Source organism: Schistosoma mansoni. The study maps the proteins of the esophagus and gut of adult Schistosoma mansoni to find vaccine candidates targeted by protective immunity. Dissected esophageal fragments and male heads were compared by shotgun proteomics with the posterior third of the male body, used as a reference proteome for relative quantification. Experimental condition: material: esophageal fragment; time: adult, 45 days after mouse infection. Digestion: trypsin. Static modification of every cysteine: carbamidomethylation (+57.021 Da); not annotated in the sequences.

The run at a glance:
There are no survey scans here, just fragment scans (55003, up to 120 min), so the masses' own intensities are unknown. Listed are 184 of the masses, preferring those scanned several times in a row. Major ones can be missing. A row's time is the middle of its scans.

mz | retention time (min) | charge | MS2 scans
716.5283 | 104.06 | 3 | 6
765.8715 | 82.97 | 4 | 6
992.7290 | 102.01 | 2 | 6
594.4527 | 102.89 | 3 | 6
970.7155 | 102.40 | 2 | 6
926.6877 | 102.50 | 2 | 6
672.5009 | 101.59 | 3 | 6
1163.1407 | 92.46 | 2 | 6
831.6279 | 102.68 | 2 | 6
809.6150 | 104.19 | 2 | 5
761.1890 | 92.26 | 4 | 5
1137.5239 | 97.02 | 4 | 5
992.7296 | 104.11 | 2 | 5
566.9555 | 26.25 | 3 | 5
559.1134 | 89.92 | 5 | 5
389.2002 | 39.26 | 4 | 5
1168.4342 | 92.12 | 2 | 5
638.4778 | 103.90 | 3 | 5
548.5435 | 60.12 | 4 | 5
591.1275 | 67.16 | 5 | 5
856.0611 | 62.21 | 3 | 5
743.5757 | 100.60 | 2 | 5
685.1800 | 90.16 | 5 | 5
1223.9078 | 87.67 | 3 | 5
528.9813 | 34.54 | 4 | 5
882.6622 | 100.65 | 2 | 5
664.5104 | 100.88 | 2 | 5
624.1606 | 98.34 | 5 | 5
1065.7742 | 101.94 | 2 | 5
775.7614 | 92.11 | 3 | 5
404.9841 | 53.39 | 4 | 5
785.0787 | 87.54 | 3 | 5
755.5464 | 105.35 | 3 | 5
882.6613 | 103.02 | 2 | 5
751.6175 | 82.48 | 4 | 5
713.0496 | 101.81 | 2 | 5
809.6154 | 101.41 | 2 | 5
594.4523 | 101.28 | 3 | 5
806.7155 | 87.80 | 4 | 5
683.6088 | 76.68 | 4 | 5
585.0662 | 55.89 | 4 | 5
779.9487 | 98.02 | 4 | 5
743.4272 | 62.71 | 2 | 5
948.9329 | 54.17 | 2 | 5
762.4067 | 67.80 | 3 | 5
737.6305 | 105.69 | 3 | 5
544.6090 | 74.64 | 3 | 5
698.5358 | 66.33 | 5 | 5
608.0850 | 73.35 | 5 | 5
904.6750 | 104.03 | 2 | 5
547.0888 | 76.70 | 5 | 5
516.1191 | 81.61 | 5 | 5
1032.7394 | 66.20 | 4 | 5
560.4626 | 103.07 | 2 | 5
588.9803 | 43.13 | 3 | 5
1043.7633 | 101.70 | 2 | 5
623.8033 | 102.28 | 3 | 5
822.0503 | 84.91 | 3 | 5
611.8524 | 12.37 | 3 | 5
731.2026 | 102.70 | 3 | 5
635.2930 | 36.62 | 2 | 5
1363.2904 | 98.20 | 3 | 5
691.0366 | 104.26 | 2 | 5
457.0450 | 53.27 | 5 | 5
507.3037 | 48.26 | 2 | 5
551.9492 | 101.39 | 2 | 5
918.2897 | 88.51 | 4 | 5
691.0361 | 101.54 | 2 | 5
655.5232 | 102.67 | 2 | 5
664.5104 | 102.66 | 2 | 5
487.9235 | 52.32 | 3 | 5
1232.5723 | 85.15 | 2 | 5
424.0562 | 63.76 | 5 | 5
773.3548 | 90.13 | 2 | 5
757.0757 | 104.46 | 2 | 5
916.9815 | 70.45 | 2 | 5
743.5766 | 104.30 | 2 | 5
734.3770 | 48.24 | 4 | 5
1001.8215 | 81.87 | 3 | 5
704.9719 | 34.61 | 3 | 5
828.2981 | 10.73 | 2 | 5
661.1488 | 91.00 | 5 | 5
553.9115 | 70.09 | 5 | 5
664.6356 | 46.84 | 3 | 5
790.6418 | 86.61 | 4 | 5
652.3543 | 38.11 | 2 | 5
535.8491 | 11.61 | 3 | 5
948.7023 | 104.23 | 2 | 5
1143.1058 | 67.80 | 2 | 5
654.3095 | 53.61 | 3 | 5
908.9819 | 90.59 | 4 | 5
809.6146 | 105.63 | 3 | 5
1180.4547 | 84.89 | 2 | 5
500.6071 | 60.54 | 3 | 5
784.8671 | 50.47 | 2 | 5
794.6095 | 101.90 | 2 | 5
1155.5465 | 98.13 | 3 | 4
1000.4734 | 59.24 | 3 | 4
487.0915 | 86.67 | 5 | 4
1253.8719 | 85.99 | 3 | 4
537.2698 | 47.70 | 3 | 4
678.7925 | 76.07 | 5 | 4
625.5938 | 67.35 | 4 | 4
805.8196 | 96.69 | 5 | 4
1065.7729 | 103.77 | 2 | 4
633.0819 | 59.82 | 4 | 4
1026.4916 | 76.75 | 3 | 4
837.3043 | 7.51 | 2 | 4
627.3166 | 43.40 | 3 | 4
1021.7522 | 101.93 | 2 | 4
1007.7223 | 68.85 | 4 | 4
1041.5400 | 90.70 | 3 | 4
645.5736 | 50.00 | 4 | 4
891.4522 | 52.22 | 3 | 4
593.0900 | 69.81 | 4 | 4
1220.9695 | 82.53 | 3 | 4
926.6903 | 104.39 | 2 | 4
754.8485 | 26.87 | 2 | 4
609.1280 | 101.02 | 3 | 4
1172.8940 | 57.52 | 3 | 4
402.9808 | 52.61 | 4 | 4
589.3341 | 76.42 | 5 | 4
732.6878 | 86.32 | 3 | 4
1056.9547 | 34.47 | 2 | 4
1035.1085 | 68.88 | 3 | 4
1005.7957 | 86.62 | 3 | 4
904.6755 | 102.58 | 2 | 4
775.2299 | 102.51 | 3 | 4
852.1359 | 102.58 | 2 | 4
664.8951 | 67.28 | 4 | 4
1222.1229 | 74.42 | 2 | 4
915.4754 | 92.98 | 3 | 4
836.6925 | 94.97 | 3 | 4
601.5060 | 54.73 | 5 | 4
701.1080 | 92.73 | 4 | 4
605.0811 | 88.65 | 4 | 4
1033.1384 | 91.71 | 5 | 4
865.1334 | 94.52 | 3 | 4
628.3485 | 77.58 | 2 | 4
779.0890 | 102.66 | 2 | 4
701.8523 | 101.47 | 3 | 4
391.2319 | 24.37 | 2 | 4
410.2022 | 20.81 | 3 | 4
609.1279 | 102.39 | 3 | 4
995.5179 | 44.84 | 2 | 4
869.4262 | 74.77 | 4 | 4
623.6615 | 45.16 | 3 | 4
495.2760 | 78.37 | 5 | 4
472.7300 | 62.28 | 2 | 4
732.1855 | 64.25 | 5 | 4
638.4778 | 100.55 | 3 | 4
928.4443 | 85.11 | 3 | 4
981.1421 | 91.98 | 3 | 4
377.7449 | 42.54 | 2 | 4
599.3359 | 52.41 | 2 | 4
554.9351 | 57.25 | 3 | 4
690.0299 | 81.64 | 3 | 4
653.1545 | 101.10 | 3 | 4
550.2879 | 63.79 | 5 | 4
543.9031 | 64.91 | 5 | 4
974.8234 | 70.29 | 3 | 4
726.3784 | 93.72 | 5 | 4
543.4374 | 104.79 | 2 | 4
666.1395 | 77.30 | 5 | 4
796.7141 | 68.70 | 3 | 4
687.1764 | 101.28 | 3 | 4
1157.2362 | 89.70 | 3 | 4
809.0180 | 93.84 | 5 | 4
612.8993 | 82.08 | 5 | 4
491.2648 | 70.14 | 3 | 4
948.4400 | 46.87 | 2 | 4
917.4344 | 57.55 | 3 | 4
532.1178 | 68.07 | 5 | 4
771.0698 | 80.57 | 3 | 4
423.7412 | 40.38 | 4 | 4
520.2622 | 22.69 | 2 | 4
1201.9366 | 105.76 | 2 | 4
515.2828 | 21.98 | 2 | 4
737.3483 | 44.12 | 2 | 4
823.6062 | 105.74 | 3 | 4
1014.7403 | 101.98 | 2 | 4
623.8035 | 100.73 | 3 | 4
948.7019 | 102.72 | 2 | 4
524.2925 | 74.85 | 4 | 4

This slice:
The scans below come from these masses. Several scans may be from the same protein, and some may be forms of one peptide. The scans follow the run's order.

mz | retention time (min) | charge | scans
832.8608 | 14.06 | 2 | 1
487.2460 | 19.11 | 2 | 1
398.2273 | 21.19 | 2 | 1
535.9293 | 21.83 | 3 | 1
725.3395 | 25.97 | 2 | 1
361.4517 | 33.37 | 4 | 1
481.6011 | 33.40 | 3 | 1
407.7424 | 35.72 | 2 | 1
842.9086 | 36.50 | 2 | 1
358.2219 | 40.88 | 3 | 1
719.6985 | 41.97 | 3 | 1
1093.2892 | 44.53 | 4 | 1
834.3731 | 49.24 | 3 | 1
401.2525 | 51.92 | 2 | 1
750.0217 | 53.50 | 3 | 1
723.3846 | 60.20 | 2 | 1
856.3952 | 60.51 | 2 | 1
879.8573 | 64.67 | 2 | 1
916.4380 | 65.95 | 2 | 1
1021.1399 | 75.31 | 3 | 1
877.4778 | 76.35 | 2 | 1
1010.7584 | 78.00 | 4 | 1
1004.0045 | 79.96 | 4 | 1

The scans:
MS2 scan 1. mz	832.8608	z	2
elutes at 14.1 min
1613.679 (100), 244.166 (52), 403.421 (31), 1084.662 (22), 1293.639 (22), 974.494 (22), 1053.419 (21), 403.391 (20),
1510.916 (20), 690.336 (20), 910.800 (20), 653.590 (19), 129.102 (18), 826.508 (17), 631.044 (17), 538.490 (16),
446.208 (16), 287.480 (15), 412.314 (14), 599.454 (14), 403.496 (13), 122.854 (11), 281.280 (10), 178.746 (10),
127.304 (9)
What each peak is: no ion series assigned
Best hit: no confident match

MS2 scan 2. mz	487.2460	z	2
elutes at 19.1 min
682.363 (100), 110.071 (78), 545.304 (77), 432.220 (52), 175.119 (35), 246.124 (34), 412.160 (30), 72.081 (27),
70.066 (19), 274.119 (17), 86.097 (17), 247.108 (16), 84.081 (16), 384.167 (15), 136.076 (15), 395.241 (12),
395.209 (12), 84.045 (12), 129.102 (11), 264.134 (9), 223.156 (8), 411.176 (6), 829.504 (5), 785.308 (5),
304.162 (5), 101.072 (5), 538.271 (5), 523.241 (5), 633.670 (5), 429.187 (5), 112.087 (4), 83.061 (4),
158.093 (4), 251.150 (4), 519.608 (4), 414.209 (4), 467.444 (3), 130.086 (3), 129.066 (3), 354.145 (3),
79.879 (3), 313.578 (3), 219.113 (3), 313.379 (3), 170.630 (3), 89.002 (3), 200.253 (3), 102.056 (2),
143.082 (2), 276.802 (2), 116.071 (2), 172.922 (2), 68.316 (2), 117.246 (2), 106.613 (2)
What each peak is: 175.119 = y1 | 304.162 = y2 | 432.220 = y3 | 545.304 = y4 | 682.363 = y5 | 429.187 = b3 | 158.093 = y1-NH3 | 414.209 = y3-H2O | 274.119 = b2-H2O | 411.176 = b3-H2O | 412.160 = b3-NH3 | 101.072 = a1 | 264.134 = a2 | 223.156 = int(HI-CO) | 251.150 = int(HI) | 84.045 = imm. E-H2O | 86.097 = imm. L/I | 102.056 = imm. E | 110.071 = imm. H | 112.087 = imm. R-NH3 | 136.076 = imm. Y
Best hit: QYHIQER
Confidence in the match: confident
Also possible: -

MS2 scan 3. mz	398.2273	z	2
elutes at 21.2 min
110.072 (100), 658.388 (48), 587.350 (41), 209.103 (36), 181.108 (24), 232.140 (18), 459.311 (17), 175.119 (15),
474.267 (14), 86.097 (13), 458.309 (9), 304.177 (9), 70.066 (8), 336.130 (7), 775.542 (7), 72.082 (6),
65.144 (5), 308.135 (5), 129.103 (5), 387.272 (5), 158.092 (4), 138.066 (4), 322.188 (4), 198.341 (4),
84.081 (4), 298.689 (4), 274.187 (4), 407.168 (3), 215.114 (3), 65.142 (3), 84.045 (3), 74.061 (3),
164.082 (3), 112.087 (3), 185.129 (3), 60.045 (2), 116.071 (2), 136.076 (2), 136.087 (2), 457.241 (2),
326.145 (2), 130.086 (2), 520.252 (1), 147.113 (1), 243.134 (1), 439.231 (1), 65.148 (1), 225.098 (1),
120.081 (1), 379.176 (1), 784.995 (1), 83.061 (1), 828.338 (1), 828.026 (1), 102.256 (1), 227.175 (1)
What each peak is: 175.119 = y1 | 232.140 = y2 | 474.267 = y4 | 587.350 = y5 | 658.388 = y6 | 209.103 = b2 | 322.188 = b3 | 158.092 = y1-NH3 | 215.114 = y2-NH3 | 457.241 = y4-NH3 | 304.177 = b3-H2O | 181.108 = a2 | 185.129 = int(AI) | 227.175 = int(IL) | 243.134 = int(LE) | 84.045 = imm. E-H2O | 86.097 = imm. L/I | 110.072 = imm. H | 112.087 = imm. R-NH3
Best hit: HAILEGR
Confidence in the match: confident
Also possible: -

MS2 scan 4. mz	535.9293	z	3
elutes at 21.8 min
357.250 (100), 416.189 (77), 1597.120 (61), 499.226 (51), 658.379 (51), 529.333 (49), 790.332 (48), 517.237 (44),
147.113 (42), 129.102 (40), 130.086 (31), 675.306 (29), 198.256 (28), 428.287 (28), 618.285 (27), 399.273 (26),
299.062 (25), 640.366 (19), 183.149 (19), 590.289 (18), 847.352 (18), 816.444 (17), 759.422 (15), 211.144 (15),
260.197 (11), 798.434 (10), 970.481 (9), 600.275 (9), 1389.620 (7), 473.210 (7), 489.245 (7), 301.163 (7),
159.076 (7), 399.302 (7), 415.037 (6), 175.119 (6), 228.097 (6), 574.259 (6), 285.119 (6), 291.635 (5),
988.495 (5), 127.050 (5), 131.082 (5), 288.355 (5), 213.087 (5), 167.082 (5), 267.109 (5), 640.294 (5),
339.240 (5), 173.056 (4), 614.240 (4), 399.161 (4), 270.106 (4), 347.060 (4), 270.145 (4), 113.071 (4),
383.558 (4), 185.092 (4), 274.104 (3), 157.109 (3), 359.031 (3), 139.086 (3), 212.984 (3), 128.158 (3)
What each peak is: 147.113 = y1 | 260.197 = y2 | 357.250 = y3 | 428.287 = y4 | 529.333 = y5 | 658.379 = y6 | 759.422 = y7 | 816.444 = y8 | 988.495 = y10 | 301.163 = b3 | 416.189 = b4 | 517.237 = b5 | 618.285 = b6 | 675.306 = b7 | 790.332 = b8 | 847.352 = b9 | 129.102 = y1-H2O | 130.086 = y1-NH3 | 339.240 = y3-H2O | 640.366 = y6-H2O | 798.434 = y8-H2O | 970.481 = y10-H2O | 399.161 = b4-NH3 | 499.226 = b5-H2O | 600.275 = b6-H2O | 489.245 = a5 | 590.289 = a6 | 131.082 = int(TG-CO) | 159.076 = int(TG) | 173.056 = int(GD) | 183.149 = int(PL-CO) | 211.144 = int(PL) | 270.145 = int(TAP) | 274.104 = int(TGD)
Best hit: RGSDTTGDGTETAPLK
Confidence in the match: confident
Also possible: -

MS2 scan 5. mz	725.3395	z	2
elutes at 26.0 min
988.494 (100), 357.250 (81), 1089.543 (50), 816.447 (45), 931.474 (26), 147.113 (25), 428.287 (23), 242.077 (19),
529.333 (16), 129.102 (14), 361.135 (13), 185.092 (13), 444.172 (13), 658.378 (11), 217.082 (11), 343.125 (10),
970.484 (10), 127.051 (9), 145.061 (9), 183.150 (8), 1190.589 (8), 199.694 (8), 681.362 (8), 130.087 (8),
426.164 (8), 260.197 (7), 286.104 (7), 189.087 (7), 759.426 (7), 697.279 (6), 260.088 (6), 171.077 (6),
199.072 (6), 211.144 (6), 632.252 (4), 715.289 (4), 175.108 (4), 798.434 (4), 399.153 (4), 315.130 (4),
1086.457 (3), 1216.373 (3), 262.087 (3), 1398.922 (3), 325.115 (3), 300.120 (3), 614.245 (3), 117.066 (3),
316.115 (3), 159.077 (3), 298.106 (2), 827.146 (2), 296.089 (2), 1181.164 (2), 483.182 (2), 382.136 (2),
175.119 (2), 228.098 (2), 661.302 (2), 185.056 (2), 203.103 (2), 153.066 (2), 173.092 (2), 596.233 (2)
Compared with scan 4, this peptide measures about 156.10 Da lighter. Shared peaks include scan 4's y2, y3, y4, y5, y6, y7, y8 and y10. Moved by the same mass: scan 4's b3 to 145.061 (b2 here), b4 to 260.088 (b3 here), b5 to 361.135 (b4 here).
What each peak is: 147.113 = y1 | 260.197 = y2 | 357.250 = y3 | 428.287 = y4 | 529.333 = y5 | 658.378 = y6 | 759.426 = y7 | 816.447 = y8 | 931.474 = y9 | 988.494 = y10 | 1089.543 = y11 | 1190.589 = y12 | 145.061 = b2 | 260.088 = b3 | 361.135 = b4 | 129.102 = y1-H2O | 130.087 = y1-NH3 | 798.434 = y8-H2O | 970.484 = y10-H2O | 127.051 = b2-H2O | 242.077 = b3-H2O | 343.125 = b4-H2O | 444.172 = b5-H2O | 117.066 = a2 | 159.077 = int(TG) | 173.092 = int(TA) | 175.108 = int(TT-CO) | 183.150 = int(PL-CO) | 185.092 = int(TT-H2O) | 189.087 = int(DT-CO) | 199.072 = int(DT-H2O) | 203.103 = int(TT) | 211.144 = int(PL) | 217.082 = int(DT)
Best hit: GSDTTGDGTETAPLK
Confidence in the match: confident
Also possible: -

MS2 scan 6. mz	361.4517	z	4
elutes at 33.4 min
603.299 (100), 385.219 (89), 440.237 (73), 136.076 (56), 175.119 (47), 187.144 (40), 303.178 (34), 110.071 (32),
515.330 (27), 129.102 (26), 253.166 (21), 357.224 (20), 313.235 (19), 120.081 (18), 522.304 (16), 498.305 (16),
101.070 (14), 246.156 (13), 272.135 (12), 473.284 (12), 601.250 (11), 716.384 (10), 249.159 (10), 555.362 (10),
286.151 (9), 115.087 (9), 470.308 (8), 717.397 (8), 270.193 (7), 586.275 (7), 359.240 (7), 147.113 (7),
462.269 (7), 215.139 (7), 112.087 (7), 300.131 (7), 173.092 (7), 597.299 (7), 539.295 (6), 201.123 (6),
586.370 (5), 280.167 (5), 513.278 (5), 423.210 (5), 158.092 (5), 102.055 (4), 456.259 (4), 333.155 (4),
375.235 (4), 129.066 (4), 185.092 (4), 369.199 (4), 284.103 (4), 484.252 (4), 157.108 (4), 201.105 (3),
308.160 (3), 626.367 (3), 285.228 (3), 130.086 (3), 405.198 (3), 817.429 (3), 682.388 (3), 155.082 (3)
What each peak is: 175.119 = y1 | 303.178 = y2 | 440.237 = y3 | 603.299 = y4 | 716.384 = y5 | 817.429 = y6 | 270.193 = b2 | 385.219 = b3 | 498.305 = b4 | 626.367 = b5 | 157.108 = y1-H2O | 158.092 = y1-NH3 | 286.151 = y2-NH3 | 423.210 = y3-NH3 | 586.275 = y4-NH3 | 253.166 = b2-NH3 | 357.224 = a3 | 470.308 = a4 | 187.144 = int(TL-CO) | 215.139 = int(TL) | 272.135 = int(RD) | 513.278 = int(RDLQ) | 101.070 = imm. Q | 110.071 = imm. H | 112.087 = imm. R-NH3 | 136.076 = imm. Y
Best hit: IRDLQTLYHQR
Confidence in the match: confident
Also possible: -

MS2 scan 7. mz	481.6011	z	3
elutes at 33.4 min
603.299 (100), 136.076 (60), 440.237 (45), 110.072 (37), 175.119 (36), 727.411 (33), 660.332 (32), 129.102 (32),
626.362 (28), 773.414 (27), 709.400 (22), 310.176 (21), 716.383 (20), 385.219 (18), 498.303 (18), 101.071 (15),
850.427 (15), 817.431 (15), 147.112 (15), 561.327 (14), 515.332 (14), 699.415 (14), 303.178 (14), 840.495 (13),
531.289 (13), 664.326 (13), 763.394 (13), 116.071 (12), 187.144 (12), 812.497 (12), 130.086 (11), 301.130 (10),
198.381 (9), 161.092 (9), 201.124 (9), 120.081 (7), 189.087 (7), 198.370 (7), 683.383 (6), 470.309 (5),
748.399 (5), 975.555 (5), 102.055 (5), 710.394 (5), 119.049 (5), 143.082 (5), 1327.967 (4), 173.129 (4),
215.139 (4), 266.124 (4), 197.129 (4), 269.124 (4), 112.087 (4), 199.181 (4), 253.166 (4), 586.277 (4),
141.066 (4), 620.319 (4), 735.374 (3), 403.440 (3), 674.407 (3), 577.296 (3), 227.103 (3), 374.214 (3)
Same neutral mass as scan 6, at another charge and at about the same time. Recurring here: scan 6's b4, b5, y1, y2, y3, y4, y5 and y6.
What each peak is: 175.119 = y1 | 303.178 = y2 | 440.237 = y3 | 603.299 = y4 | 716.383 = y5 | 817.431 = y6 | 385.219 = b3 | 498.303 = b4 | 626.362 = b5 | 727.411 = b6 | 840.495 = b7 | 586.277 = y4-NH3 | 253.166 = b2-NH3 | 709.400 = b6-H2O | 470.309 = a4 | 699.415 = a6 | 812.497 = a7 | 187.144 = int(TL-CO) | 197.129 = int(TL-H2O) | 215.139 = int(TL) | 266.124 = int(HQ) | 301.130 = int(YH) | 101.071 = imm. Q | 110.072 = imm. H | 112.087 = imm. R-NH3 | 136.076 = imm. Y
Best hit: IRDLQTLYHQR
Confidence in the match: confident
Also possible: -

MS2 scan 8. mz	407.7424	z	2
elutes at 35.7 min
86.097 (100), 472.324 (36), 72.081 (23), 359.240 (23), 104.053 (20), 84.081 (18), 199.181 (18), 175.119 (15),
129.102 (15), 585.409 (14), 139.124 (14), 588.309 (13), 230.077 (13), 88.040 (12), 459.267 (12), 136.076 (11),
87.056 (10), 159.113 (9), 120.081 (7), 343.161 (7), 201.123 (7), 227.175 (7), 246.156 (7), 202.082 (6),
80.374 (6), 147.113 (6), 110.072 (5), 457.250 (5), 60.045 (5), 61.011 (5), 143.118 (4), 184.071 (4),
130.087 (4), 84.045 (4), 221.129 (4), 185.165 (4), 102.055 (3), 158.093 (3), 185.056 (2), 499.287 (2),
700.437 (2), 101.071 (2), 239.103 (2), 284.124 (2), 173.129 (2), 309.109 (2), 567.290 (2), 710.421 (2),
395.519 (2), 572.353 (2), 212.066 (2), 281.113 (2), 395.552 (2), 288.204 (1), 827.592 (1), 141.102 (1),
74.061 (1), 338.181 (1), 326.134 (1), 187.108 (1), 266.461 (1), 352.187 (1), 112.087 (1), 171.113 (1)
What each peak is: 175.119 = y1 | 246.156 = y2 | 359.240 = y3 | 472.324 = y4 | 585.409 = y5 | 700.437 = y6 | 230.077 = b2 | 343.161 = b3 | 158.093 = y1-NH3 | 212.066 = b2-H2O | 326.134 = b3-NH3 | 87.056 = a1 | 202.082 = a2 | 199.181 = int(LI-CO) | 227.175 = int(LI) | 86.097 = imm. L/I | 88.040 = imm. D | 112.087 = imm. R-NH3
Best hit: NDLIIAR
Confidence in the match: likely
Also possible: NDLLLAR (unlikely)
Mass alone cannot separate the I and L versions.

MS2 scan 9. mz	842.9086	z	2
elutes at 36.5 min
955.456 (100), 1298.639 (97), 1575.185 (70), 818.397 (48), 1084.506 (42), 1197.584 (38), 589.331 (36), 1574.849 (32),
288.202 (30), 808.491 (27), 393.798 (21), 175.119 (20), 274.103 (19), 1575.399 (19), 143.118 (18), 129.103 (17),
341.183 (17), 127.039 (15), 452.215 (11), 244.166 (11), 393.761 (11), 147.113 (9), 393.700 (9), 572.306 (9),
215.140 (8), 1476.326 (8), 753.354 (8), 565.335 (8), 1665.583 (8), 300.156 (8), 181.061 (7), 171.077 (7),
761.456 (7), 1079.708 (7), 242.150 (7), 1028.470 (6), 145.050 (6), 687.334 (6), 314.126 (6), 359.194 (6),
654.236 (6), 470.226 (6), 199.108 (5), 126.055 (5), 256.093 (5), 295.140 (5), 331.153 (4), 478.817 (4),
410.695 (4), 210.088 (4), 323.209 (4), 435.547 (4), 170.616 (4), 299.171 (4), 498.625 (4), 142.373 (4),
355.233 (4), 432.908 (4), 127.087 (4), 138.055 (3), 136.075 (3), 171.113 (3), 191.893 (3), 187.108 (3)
What each peak is: 175.119 = y1 | 288.202 = y2 | 589.331 = y5 | 818.397 = y7 | 955.456 = y8 | 1084.506 = y9 | 1197.584 = y10 | 1298.639 = y11 | 274.103 = b3 | 572.306 = y5-NH3 | 687.334 = y6-NH3 | 256.093 = b3-H2O | 470.226 = b5-H2O | 143.118 = int(GI-CO) | 171.113 = int(GI) | 215.140 = int(IT) | 359.194 = int(SGIT)
Best hit: ESGITLEHNDATELR
Confidence in the match: confident
Also possible: -

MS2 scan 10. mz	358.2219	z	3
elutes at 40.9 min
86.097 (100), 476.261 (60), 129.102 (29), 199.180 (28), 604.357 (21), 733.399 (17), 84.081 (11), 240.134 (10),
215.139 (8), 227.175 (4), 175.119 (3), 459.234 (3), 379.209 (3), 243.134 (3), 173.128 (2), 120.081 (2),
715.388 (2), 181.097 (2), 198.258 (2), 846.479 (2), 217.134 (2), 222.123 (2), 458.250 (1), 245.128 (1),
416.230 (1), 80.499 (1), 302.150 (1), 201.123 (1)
What each peak is: 175.119 = y1 | 379.209 = y3 | 476.261 = y4 | 604.357 = y5 | 733.399 = y6 | 846.479 = y7 | 227.175 = b2 | 458.250 = y4-H2O | 459.234 = y4-NH3 | 715.388 = y6-H2O | 199.180 = a2 | 215.139 = int(IE-CO) | 217.134 = int(PF-CO) | 243.134 = int(IE) | 245.128 = int(PF) | 302.150 = int(PFG) | 84.081 = imm. K-NH3 | 86.097 = imm. L/I | 120.081 = imm. F
Best hit: LIIEKPFGR
Confidence in the match: confident
Also possible: -

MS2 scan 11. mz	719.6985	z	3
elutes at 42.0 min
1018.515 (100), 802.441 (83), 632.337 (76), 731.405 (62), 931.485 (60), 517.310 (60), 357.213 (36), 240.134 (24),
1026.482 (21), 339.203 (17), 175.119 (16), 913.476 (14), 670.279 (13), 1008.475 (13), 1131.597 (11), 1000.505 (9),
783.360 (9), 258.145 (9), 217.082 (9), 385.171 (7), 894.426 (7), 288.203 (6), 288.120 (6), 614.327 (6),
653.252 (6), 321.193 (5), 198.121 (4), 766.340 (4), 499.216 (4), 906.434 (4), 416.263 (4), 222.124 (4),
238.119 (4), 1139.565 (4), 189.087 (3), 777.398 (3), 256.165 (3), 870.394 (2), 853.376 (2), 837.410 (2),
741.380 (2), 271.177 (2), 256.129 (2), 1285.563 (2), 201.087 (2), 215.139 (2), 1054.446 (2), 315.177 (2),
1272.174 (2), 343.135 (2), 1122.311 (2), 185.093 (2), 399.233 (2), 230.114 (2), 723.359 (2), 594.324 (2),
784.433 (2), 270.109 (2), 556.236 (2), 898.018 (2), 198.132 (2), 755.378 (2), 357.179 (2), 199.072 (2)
What each peak is: 175.119 = y1 | 288.203 = y2 | 416.263 = y3 | 517.310 = y4 | 632.337 = y5 | 731.405 = y6 | 802.441 = y7 | 931.485 = y8 | 1018.515 = y9 | 1131.597 = y10 | 258.145 = b2 | 357.213 = b3 | 741.380 = b7 | 1026.482 = b10 | 1139.565 = b11 | 271.177 = y2-NH3 | 399.233 = y3-NH3 | 614.327 = y5-H2O | 784.433 = y7-H2O | 913.476 = y8-H2O | 1000.505 = y9-H2O | 240.134 = b2-H2O | 339.203 = b3-H2O | 594.324 = b6-H2O | 837.410 = b8-H2O | 894.426 = b9-H2O | 1008.475 = b10-H2O | 185.093 = int(PS) | 189.087 = int(SE-CO) | 199.072 = int(SE-H2O) | 201.087 = int(AE) | 217.082 = int(SE) | 230.114 = int(TQ) | 238.119 = int(PSA-H2O) | 256.129 = int(PSA) | 270.109 = int(SAE-H2O) | 288.120 = int(SAE) | 385.171 = int(PSAE) | 499.216 = int(PSAEN) | 556.236 = int(PSAENG)
Best hit: EKVPSAENGNLSEAVDTQLR
Confidence in the match: confident
Also possible: -

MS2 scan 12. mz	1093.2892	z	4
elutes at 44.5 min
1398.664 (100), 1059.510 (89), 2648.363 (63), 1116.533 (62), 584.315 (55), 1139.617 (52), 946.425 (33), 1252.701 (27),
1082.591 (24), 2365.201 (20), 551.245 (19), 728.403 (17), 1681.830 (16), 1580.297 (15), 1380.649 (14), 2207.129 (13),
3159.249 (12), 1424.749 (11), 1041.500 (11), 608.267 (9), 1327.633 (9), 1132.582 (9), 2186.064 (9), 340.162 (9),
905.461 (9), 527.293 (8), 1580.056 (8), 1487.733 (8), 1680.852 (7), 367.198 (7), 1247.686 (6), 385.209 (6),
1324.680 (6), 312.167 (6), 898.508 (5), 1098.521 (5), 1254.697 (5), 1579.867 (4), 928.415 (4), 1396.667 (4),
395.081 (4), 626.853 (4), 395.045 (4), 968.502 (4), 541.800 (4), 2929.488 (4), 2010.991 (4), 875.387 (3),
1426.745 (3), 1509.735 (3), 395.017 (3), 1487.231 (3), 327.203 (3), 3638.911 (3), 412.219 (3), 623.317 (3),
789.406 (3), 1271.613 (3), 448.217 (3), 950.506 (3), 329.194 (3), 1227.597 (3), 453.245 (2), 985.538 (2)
What each peak is: no ion series assigned
Best hit: none found

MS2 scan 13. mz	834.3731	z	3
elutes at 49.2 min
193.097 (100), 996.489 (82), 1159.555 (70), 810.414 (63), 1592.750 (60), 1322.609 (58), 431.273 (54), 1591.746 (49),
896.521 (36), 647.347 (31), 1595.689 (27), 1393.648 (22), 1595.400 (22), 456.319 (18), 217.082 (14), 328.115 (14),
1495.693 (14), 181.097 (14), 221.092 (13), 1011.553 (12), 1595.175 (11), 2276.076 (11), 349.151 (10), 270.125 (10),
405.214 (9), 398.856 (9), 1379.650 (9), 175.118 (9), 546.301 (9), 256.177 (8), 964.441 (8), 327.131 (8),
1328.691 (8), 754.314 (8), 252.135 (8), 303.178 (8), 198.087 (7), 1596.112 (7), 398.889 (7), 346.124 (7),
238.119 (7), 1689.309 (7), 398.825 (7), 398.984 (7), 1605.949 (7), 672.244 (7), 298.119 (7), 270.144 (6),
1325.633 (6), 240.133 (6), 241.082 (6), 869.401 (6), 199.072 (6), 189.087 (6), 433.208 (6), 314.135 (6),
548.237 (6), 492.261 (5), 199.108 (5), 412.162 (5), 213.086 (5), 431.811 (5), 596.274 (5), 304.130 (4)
What each peak is: 431.273 = y3 | 546.301 = y4 | 647.347 = y5 | 810.414 = y6 | 996.489 = y7 | 1159.555 = y8 | 1322.609 = y9 | 1393.648 = y10 | 1591.746 = y12 | 221.092 = b2 | 349.151 = b3 | 193.097 = a2 | 181.097 = int(PT-H2O) | 189.087 = int(SE-CO) | 199.072 = int(SE-H2O) | 199.108 = int(PT) | 213.086 = int(DP) | 217.082 = int(SE) | 252.135 = int(PTA-H2O) | 270.144 = int(PTA) | 314.135 = int(TDP) | 327.131 = int(YY) | 328.115 = int(SEE-H2O) | 346.124 = int(SEE) | 433.208 = int(PTAY) | 596.274 = int(PTAYY) | 1592.750 = y12 iso1
Best hit: GYQSEETDPTAYYWYTDQRK
Confidence in the match: probable
Also possible: -

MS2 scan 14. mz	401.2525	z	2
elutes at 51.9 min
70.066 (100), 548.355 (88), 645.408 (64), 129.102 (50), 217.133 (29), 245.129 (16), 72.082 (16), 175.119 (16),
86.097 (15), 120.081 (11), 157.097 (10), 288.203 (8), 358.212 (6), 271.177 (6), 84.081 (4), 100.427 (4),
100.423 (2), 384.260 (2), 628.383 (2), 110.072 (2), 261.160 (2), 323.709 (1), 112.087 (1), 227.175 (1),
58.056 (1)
What each peak is: 175.119 = y1 | 288.203 = y2 | 548.355 = y4 | 645.408 = y5 | 157.097 = b2 | 271.177 = y2-NH3 | 384.260 = y3-NH3 | 628.383 = y5-NH3 | 129.102 = a2 | 217.133 = int(PF-CO) | 227.175 = int(IL) | 245.129 = int(PF) | 261.160 = int(FI) | 358.212 = int(PFI) | 70.066 = imm. P | 72.082 = imm. V | 86.097 = imm. L/I | 112.087 = imm. R-NH3 | 120.081 = imm. F
Best hit: GVPFILR
Confidence in the match: probable
Also possible: -

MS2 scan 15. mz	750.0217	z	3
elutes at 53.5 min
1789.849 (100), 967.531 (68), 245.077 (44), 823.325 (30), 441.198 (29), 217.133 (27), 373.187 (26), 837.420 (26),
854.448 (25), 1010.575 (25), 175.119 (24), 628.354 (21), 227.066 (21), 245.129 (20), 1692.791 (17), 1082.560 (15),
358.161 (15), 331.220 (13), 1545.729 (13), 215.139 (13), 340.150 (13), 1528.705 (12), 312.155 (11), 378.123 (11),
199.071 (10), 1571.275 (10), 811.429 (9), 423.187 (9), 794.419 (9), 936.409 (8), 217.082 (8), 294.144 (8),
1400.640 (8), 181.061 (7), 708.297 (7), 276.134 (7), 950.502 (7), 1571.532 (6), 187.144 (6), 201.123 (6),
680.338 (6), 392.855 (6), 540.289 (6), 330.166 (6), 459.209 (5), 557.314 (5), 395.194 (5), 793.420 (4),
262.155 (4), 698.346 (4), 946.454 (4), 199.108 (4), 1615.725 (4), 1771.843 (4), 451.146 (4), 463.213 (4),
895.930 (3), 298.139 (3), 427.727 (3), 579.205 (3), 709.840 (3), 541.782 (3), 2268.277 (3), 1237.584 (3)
What each peak is: 175.119 = y1 | 331.220 = y2 | 557.314 = y4 | 628.354 = y5 | 854.448 = y7 | 427.727 = y7++ | 967.531 = y8 | 1082.560 = y9 | 541.782 = y9++ | 1545.729 = y13 | 1692.791 = y14 | 1789.849 = y15 | 245.077 = b2 | 358.161 = b3 | 459.209 = b4 | 540.289 = y4-NH3 | 837.420 = y7-NH3 | 950.502 = y8-NH3 | 1237.584 = y11-NH3 | 1400.640 = y12-NH3 | 1528.705 = y13-NH3 | 1771.843 = y15-H2O | 227.066 = b2-H2O | 340.150 = b3-H2O | 441.198 = b4-H2O | 217.082 = a2 | 330.166 = a3 | 187.144 = int(LT-CO) | 199.108 = int(TP) | 215.139 = int(LT) | 217.133 = int(PF-CO) | 245.129 = int(PF) | 276.134 = int(FQ) | 298.139 = int(PEA) | 373.187 = int(PFQ) | 395.194 = int(PEAP) | 451.146 = int(YGDD) | 680.338 = int(PEAPER) | 708.297 = int(PFQYGD)
Best hit: EDLTPFQYGDDIPEAPERR
Confidence in the match: confident
Also possible: -

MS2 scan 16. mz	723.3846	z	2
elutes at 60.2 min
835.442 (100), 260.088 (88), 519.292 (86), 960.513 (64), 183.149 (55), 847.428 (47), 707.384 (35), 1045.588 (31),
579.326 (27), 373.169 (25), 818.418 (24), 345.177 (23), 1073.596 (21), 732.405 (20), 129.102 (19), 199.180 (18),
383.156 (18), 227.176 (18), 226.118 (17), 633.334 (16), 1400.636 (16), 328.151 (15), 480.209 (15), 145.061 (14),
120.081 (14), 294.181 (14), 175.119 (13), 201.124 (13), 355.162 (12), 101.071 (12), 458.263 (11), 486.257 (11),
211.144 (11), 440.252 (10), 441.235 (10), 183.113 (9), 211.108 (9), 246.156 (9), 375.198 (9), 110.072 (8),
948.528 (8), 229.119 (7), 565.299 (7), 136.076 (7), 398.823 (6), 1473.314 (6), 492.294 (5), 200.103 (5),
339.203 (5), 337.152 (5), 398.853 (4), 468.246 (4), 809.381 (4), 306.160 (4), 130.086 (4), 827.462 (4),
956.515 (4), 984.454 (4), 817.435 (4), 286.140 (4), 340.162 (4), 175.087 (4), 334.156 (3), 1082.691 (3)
What each peak is: 294.181 = y2 | 519.292 = y4 | 633.334 = y5 | 732.405 = y6 | 847.428 = y7 | 960.513 = y8 | 1073.596 = y9 | 145.061 = b2 | 260.088 = b3 | 373.169 = b4 | 486.257 = b5 | 129.102 = y1-H2O | 130.086 = y1-NH3 | 355.162 = b4-H2O | 468.246 = b5-H2O | 345.177 = a4 | 458.263 = a5 | 286.140 = int(GDL) | 340.162 = int(NPQ) | 101.071 = imm. Q | 120.081 = imm. F
Best hit: SGDLLLDVNPQFK
Confidence in the match: confident
Also possible: -

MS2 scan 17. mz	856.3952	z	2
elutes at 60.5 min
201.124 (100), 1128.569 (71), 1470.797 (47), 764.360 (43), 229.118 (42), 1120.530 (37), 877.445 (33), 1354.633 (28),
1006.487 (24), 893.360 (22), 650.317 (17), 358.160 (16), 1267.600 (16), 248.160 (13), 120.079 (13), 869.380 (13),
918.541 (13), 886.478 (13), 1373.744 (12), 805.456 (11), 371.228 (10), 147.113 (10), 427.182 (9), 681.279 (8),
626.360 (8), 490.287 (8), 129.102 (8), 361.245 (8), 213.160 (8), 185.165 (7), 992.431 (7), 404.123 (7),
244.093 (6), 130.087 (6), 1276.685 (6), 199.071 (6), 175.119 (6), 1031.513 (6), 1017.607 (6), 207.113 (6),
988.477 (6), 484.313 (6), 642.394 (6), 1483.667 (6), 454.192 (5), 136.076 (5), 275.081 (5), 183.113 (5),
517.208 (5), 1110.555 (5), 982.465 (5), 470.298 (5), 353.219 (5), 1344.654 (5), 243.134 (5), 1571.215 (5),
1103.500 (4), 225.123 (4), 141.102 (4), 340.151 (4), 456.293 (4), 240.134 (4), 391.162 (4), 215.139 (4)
What each peak is: 147.113 = y1 | 248.160 = y2 | 361.245 = y3 | 490.287 = y4 | 650.317 = y5 | 764.360 = y6 | 877.445 = y7 | 1006.487 = y8 | 1120.530 = y9 | 1267.600 = y10 | 1354.633 = y11 | 1483.667 = y12 | 229.118 = b2 | 358.160 = b3 | 129.102 = y1-H2O | 130.087 = y1-NH3 | 988.477 = y8-H2O | 1103.500 = y9-NH3 | 340.151 = b3-H2O | 427.182 = b4-H2O | 201.124 = a2 | 215.139 = int(LT) | 225.123 = int(LE-H2O) | 243.134 = int(LE) | 244.093 = int(NE) | 275.081 = int(NC) | 391.162 = int(FNE) | 404.123 = int(NCE) | 517.208 = int(ELNC) | 120.079 = imm. F
Best hit: DLESFNELNCELTK
Confidence in the match: confident
Also possible: -
Another precursor seems to contribute: IQPPSGDVLYSVPALR (2+, m/z 856.47): 175.119 = y1 | 456.293 = y4 | 642.394 = y6 | 805.456 = y7 | 918.541 = y8 | 1017.607 = y9 | 1276.685 = y12 | 1373.744 = y13 | 1470.797 = y14

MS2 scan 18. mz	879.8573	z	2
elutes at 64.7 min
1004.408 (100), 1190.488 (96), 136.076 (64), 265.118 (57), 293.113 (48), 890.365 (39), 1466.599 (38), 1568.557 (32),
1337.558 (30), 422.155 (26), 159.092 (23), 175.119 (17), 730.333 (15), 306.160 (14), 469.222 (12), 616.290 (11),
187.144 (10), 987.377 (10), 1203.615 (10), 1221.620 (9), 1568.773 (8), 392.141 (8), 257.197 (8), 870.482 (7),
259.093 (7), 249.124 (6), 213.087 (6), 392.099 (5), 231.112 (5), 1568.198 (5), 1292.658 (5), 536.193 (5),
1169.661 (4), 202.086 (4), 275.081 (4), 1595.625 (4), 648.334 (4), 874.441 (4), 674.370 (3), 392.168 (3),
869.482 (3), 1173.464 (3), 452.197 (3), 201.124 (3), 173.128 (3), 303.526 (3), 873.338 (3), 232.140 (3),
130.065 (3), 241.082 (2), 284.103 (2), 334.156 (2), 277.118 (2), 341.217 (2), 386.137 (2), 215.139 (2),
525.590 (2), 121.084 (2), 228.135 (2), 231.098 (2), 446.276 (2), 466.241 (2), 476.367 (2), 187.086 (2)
What each peak is: 175.119 = y1 | 306.160 = y2 | 469.222 = y3 | 616.290 = y4 | 730.333 = y5 | 890.365 = y6 | 1004.408 = y7 | 1190.488 = y8 | 1337.558 = y9 | 1466.599 = y10 | 293.113 = b2 | 422.155 = b3 | 452.197 = y3-NH3 | 873.338 = y6-NH3 | 987.377 = y7-NH3 | 1173.464 = y8-NH3 | 265.118 = a2 | 231.098 = int(EE-CO) | 241.082 = int(EE-H2O) | 249.124 = int(EF-CO) | 259.093 = int(EE) | 275.081 = int(NC) | 277.118 = int(EF) | 334.156 = int(FW) | 536.193 = int(NCNF) | 136.076 = imm. Y | 159.092 = imm. W
Best hit: YEEFWNCNFYMR
Confidence in the match: confident
Also possible: -

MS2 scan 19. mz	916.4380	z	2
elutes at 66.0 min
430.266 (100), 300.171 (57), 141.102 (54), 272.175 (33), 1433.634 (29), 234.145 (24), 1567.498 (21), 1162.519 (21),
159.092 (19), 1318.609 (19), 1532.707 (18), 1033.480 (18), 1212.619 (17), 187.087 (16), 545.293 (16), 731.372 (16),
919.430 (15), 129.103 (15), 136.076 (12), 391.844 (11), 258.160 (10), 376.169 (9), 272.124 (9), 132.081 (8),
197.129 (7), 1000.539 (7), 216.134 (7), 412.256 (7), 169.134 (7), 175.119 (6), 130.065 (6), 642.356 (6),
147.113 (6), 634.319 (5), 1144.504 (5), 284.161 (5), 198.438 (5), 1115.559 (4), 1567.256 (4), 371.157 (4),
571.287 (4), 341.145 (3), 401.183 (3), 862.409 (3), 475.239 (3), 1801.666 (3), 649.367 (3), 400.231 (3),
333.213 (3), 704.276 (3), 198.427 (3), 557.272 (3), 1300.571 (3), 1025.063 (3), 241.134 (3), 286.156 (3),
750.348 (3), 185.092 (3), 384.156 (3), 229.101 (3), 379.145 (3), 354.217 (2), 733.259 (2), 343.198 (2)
What each peak is: 147.113 = y1 | 234.145 = y2 | 333.213 = y3 | 430.266 = y4 | 545.293 = y5 | 731.372 = y6 | 862.409 = y7 | 919.430 = y8 | 1033.480 = y9 | 1162.519 = y10 | 1318.609 = y12 | 1433.634 = y13 | 1532.707 = y14 | 300.171 = b2 | 571.287 = b5 | 129.103 = y1-H2O | 216.134 = y2-H2O | 412.256 = y4-H2O | 1144.504 = y10-H2O | 272.175 = a2 | 169.134 = int(PV-CO) | 197.129 = int(PV) | 258.160 = int(WV-CO) | 272.124 = int(VDG) | 284.161 = int(PVS) | 286.156 = int(WV) | 401.183 = int(WVD) | 159.092 = imm. W
Best hit: IWVDGVENGMWDPVSK
Confidence in the match: confident
Also possible: -

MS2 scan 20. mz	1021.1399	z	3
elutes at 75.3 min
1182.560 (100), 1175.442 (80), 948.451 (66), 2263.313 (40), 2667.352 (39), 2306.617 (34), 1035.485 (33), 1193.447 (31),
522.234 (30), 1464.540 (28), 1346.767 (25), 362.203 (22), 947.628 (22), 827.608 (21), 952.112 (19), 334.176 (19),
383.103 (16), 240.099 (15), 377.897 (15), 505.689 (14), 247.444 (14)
What each peak is: 362.203 = y3 | 522.234 = y4 | 948.451 = y8 | 1035.485 = y9 | 1182.560 = y10 | 1193.447 = b11 | 1175.442 = b11-H2O | 334.176 = int(VFS)
Best hit: LAACCGEEQSSILVFDVFSGQQLCSQK
Confidence in the match: possible
Also possible: -

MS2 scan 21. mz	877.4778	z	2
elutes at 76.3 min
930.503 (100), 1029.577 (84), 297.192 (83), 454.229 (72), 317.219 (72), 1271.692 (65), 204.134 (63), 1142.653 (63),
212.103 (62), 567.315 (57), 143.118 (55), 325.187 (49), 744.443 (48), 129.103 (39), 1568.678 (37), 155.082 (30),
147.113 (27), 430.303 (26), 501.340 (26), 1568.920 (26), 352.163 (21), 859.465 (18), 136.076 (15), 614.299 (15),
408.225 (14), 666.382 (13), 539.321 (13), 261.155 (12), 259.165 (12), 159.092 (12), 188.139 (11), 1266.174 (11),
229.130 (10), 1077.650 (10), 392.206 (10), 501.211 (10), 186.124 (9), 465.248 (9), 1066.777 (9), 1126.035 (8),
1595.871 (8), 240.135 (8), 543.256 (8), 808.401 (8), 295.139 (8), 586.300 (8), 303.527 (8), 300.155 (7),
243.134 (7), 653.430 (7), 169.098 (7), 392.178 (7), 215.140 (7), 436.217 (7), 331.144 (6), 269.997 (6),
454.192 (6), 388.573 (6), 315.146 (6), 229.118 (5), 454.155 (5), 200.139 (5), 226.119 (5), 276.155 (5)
What each peak is: 147.113 = y1 | 204.134 = y2 | 317.219 = y3 | 430.303 = y4 | 501.340 = y5 | 744.443 = y7 | 859.465 = y8 | 930.503 = y9 | 1029.577 = y10 | 1142.653 = y11 | 1271.692 = y12 | 1595.871 = y16 | 129.103 = y1-H2O | 186.124 = y2-H2O | 295.139 = b4-H2O | 352.163 = b5-H2O | 465.248 = b6-H2O | 155.082 = int(PG) | 169.098 = int(AP) | 212.103 = int(PGG) | 215.140 = int(IE-CO) | 226.119 = int(APG) | 243.134 = int(IE) | 300.155 = int(GIE) | 315.146 = int(GWA) | 325.187 = int(PGGI) | 454.229 = int(PGGIE) | 567.315 = int(PGGIEL) | 159.092 = imm. W
Best hit: SAPGGIELVADGWAIIGK
Confidence in the match: confident
Also possible: -

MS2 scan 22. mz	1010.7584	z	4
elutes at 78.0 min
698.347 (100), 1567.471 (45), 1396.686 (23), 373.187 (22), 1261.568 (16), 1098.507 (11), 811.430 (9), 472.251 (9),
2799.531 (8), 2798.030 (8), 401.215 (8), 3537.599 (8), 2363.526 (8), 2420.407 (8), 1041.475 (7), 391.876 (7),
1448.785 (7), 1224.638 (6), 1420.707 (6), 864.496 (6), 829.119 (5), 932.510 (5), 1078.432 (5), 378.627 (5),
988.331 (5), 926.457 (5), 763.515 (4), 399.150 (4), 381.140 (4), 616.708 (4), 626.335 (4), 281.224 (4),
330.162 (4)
What each peak is: 401.215 = y3 | 472.251 = y4 | 698.347 = y6 | 811.430 = y7 | 926.457 = y8 | 1041.475 = y9 | 1098.507 = y10 | 1261.568 = y11 | 932.510 = b8 | 373.187 = int(PFQ)
Best hit: LKYEDAIVYLNNLGITKEDLTPFQYGDDIPEAPER
Confidence in the match: probable
Also possible: -

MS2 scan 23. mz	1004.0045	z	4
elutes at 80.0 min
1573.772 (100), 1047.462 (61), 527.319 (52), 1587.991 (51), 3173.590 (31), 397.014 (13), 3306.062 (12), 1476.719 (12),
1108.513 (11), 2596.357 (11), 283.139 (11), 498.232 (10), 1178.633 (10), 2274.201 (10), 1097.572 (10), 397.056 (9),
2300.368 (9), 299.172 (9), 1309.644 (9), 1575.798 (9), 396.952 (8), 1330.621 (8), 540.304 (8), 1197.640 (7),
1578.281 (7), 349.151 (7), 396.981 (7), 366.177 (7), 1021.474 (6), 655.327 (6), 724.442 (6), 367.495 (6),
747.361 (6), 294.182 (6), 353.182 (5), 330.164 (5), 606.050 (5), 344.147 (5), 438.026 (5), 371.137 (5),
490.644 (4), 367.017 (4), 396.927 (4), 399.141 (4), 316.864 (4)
What each peak is: 527.319 = y5 | 1021.474 = y9 | 1108.513 = y10 | 1476.719 = y14 | 1573.772 = y15 | 330.164 = b3 | 540.304 = b5 | 1097.572 = b10 | 1178.633 = b11-H2O | 283.139 = int(PNA) | 299.172 = int(IGQ) | 344.147 = int(IDD) | 349.151 = int(GQY) | 353.182 = int(PPAS) | 498.232 = int(PNATN) | 655.327 = int(PLTIDD)
Best hit: SIEPLTIDDIVIGQYVADPNATNPPASLSYTDDPSVPK
Confidence in the match: possible
Also possible: -

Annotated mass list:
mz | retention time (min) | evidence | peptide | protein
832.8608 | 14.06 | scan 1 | unlabelled | -
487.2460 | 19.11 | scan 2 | QYHIQER | Asparagine--tRNA ligase, cytoplasmic (G4LWW1)
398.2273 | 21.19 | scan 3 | HAILEGR | Putative wd-repeat protein (A0A3Q0KRS2)
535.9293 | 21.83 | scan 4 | RGSDTTGDGTETAPLK | Asparagine--tRNA ligase, cytoplasmic (G4LWW1)
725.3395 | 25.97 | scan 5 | GSDTTGDGTETAPLK | Asparagine--tRNA ligase, cytoplasmic (G4LWW1)
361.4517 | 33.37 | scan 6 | IRDLQTLYHQR | Asparagine--tRNA ligase, cytoplasmic (G4LWW1)
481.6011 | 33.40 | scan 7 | IRDLQTLYHQR | Asparagine--tRNA ligase, cytoplasmic (G4LWW1)
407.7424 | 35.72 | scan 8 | NDLIIAR (I or L uncertain) | Putative wd-repeat protein (A0A3Q0KRS2)
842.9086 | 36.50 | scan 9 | ESGITLEHNDATELR | Putative wd-repeat protein (A0A3Q0KRS2)
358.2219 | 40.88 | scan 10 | LIIEKPFGR | Glucose-6-phosphate 1-dehydrogenase (A0A5K4F9P4)
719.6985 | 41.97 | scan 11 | EKVPSAENGNLSEAVDTQLR | Asparagine--tRNA ligase, cytoplasmic (G4LWW1)
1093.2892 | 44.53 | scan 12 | unlabelled | -
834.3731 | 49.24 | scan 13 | GYQSEETDPTAYYWYTDQRK | Asparagine--tRNA ligase, cytoplasmic (G4LWW1)
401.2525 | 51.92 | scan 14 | GVPFILR | Glucose-6-phosphate 1-dehydrogenase (A0A5K4F9P4)
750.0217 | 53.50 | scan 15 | EDLTPFQYGDDIPEAPERR | Asparagine--tRNA ligase, cytoplasmic (G4LWW1)
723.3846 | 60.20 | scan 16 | SGDLLLDVNPQFK | Asparagine--tRNA ligase, cytoplasmic (G4LWW1)
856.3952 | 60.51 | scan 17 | DLESFNELNCELTK | Glucose-6-phosphate 1-dehydrogenase (A0A5K4F9P4)
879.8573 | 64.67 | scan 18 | YEEFWNCNFYMR | Glucose-6-phosphate 1-dehydrogenase (A0A5K4F9P4)
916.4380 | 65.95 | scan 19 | IWVDGVENGMWDPVSK | Asparagine--tRNA ligase, cytoplasmic (G4LWW1)
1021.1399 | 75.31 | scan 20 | LAACCGEEQSSILVFDVFSGQQLCSQK (uncertain) | Putative wd-repeat protein (A0A3Q0KRS2), if the peptide is right
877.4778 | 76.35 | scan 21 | SAPGGIELVADGWAIIGK | Asparagine--tRNA ligase, cytoplasmic (G4LWW1)
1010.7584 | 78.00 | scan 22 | LKYEDAIVYLNNLGITKEDLTPFQYGDDIPEAPER | Asparagine--tRNA ligase, cytoplasmic (G4LWW1)
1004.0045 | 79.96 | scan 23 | SIEPLTIDDIVIGQYVADPNATNPPASLSYTDDPSVPK (uncertain) | Glucose-6-phosphate 1-dehydrogenase (A0A5K4F9P4), if the peptide is right

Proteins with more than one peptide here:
- Scans 2, 4, 5, 6, 7, 11, 13, 15, 16, 19, 21 and 22: 11 peptides of Asparagine--tRNA ligase, cytoplasmic (G4LWW1). These scans cover residues 9-24, 43-58, 67-73, 81-100, 113-123, 189-206, 365-377, 386-421 and 483-502 of its 543 residues.
- Scans 3, 8 and 9: 3 peptides of Putative wd-repeat protein (A0A3Q0KRS2). These scans cover residues 21-27 and 61-82 of its 1023 residues. Scan 20 may belong here too.
- Scans 10, 14, 17 and 18: 4 peptides of Glucose-6-phosphate 1-dehydrogenase (A0A5K4F9P4). These scans cover residues 94-105, 164-186 and 349-355 of its 513 residues. Scan 23 may belong here too.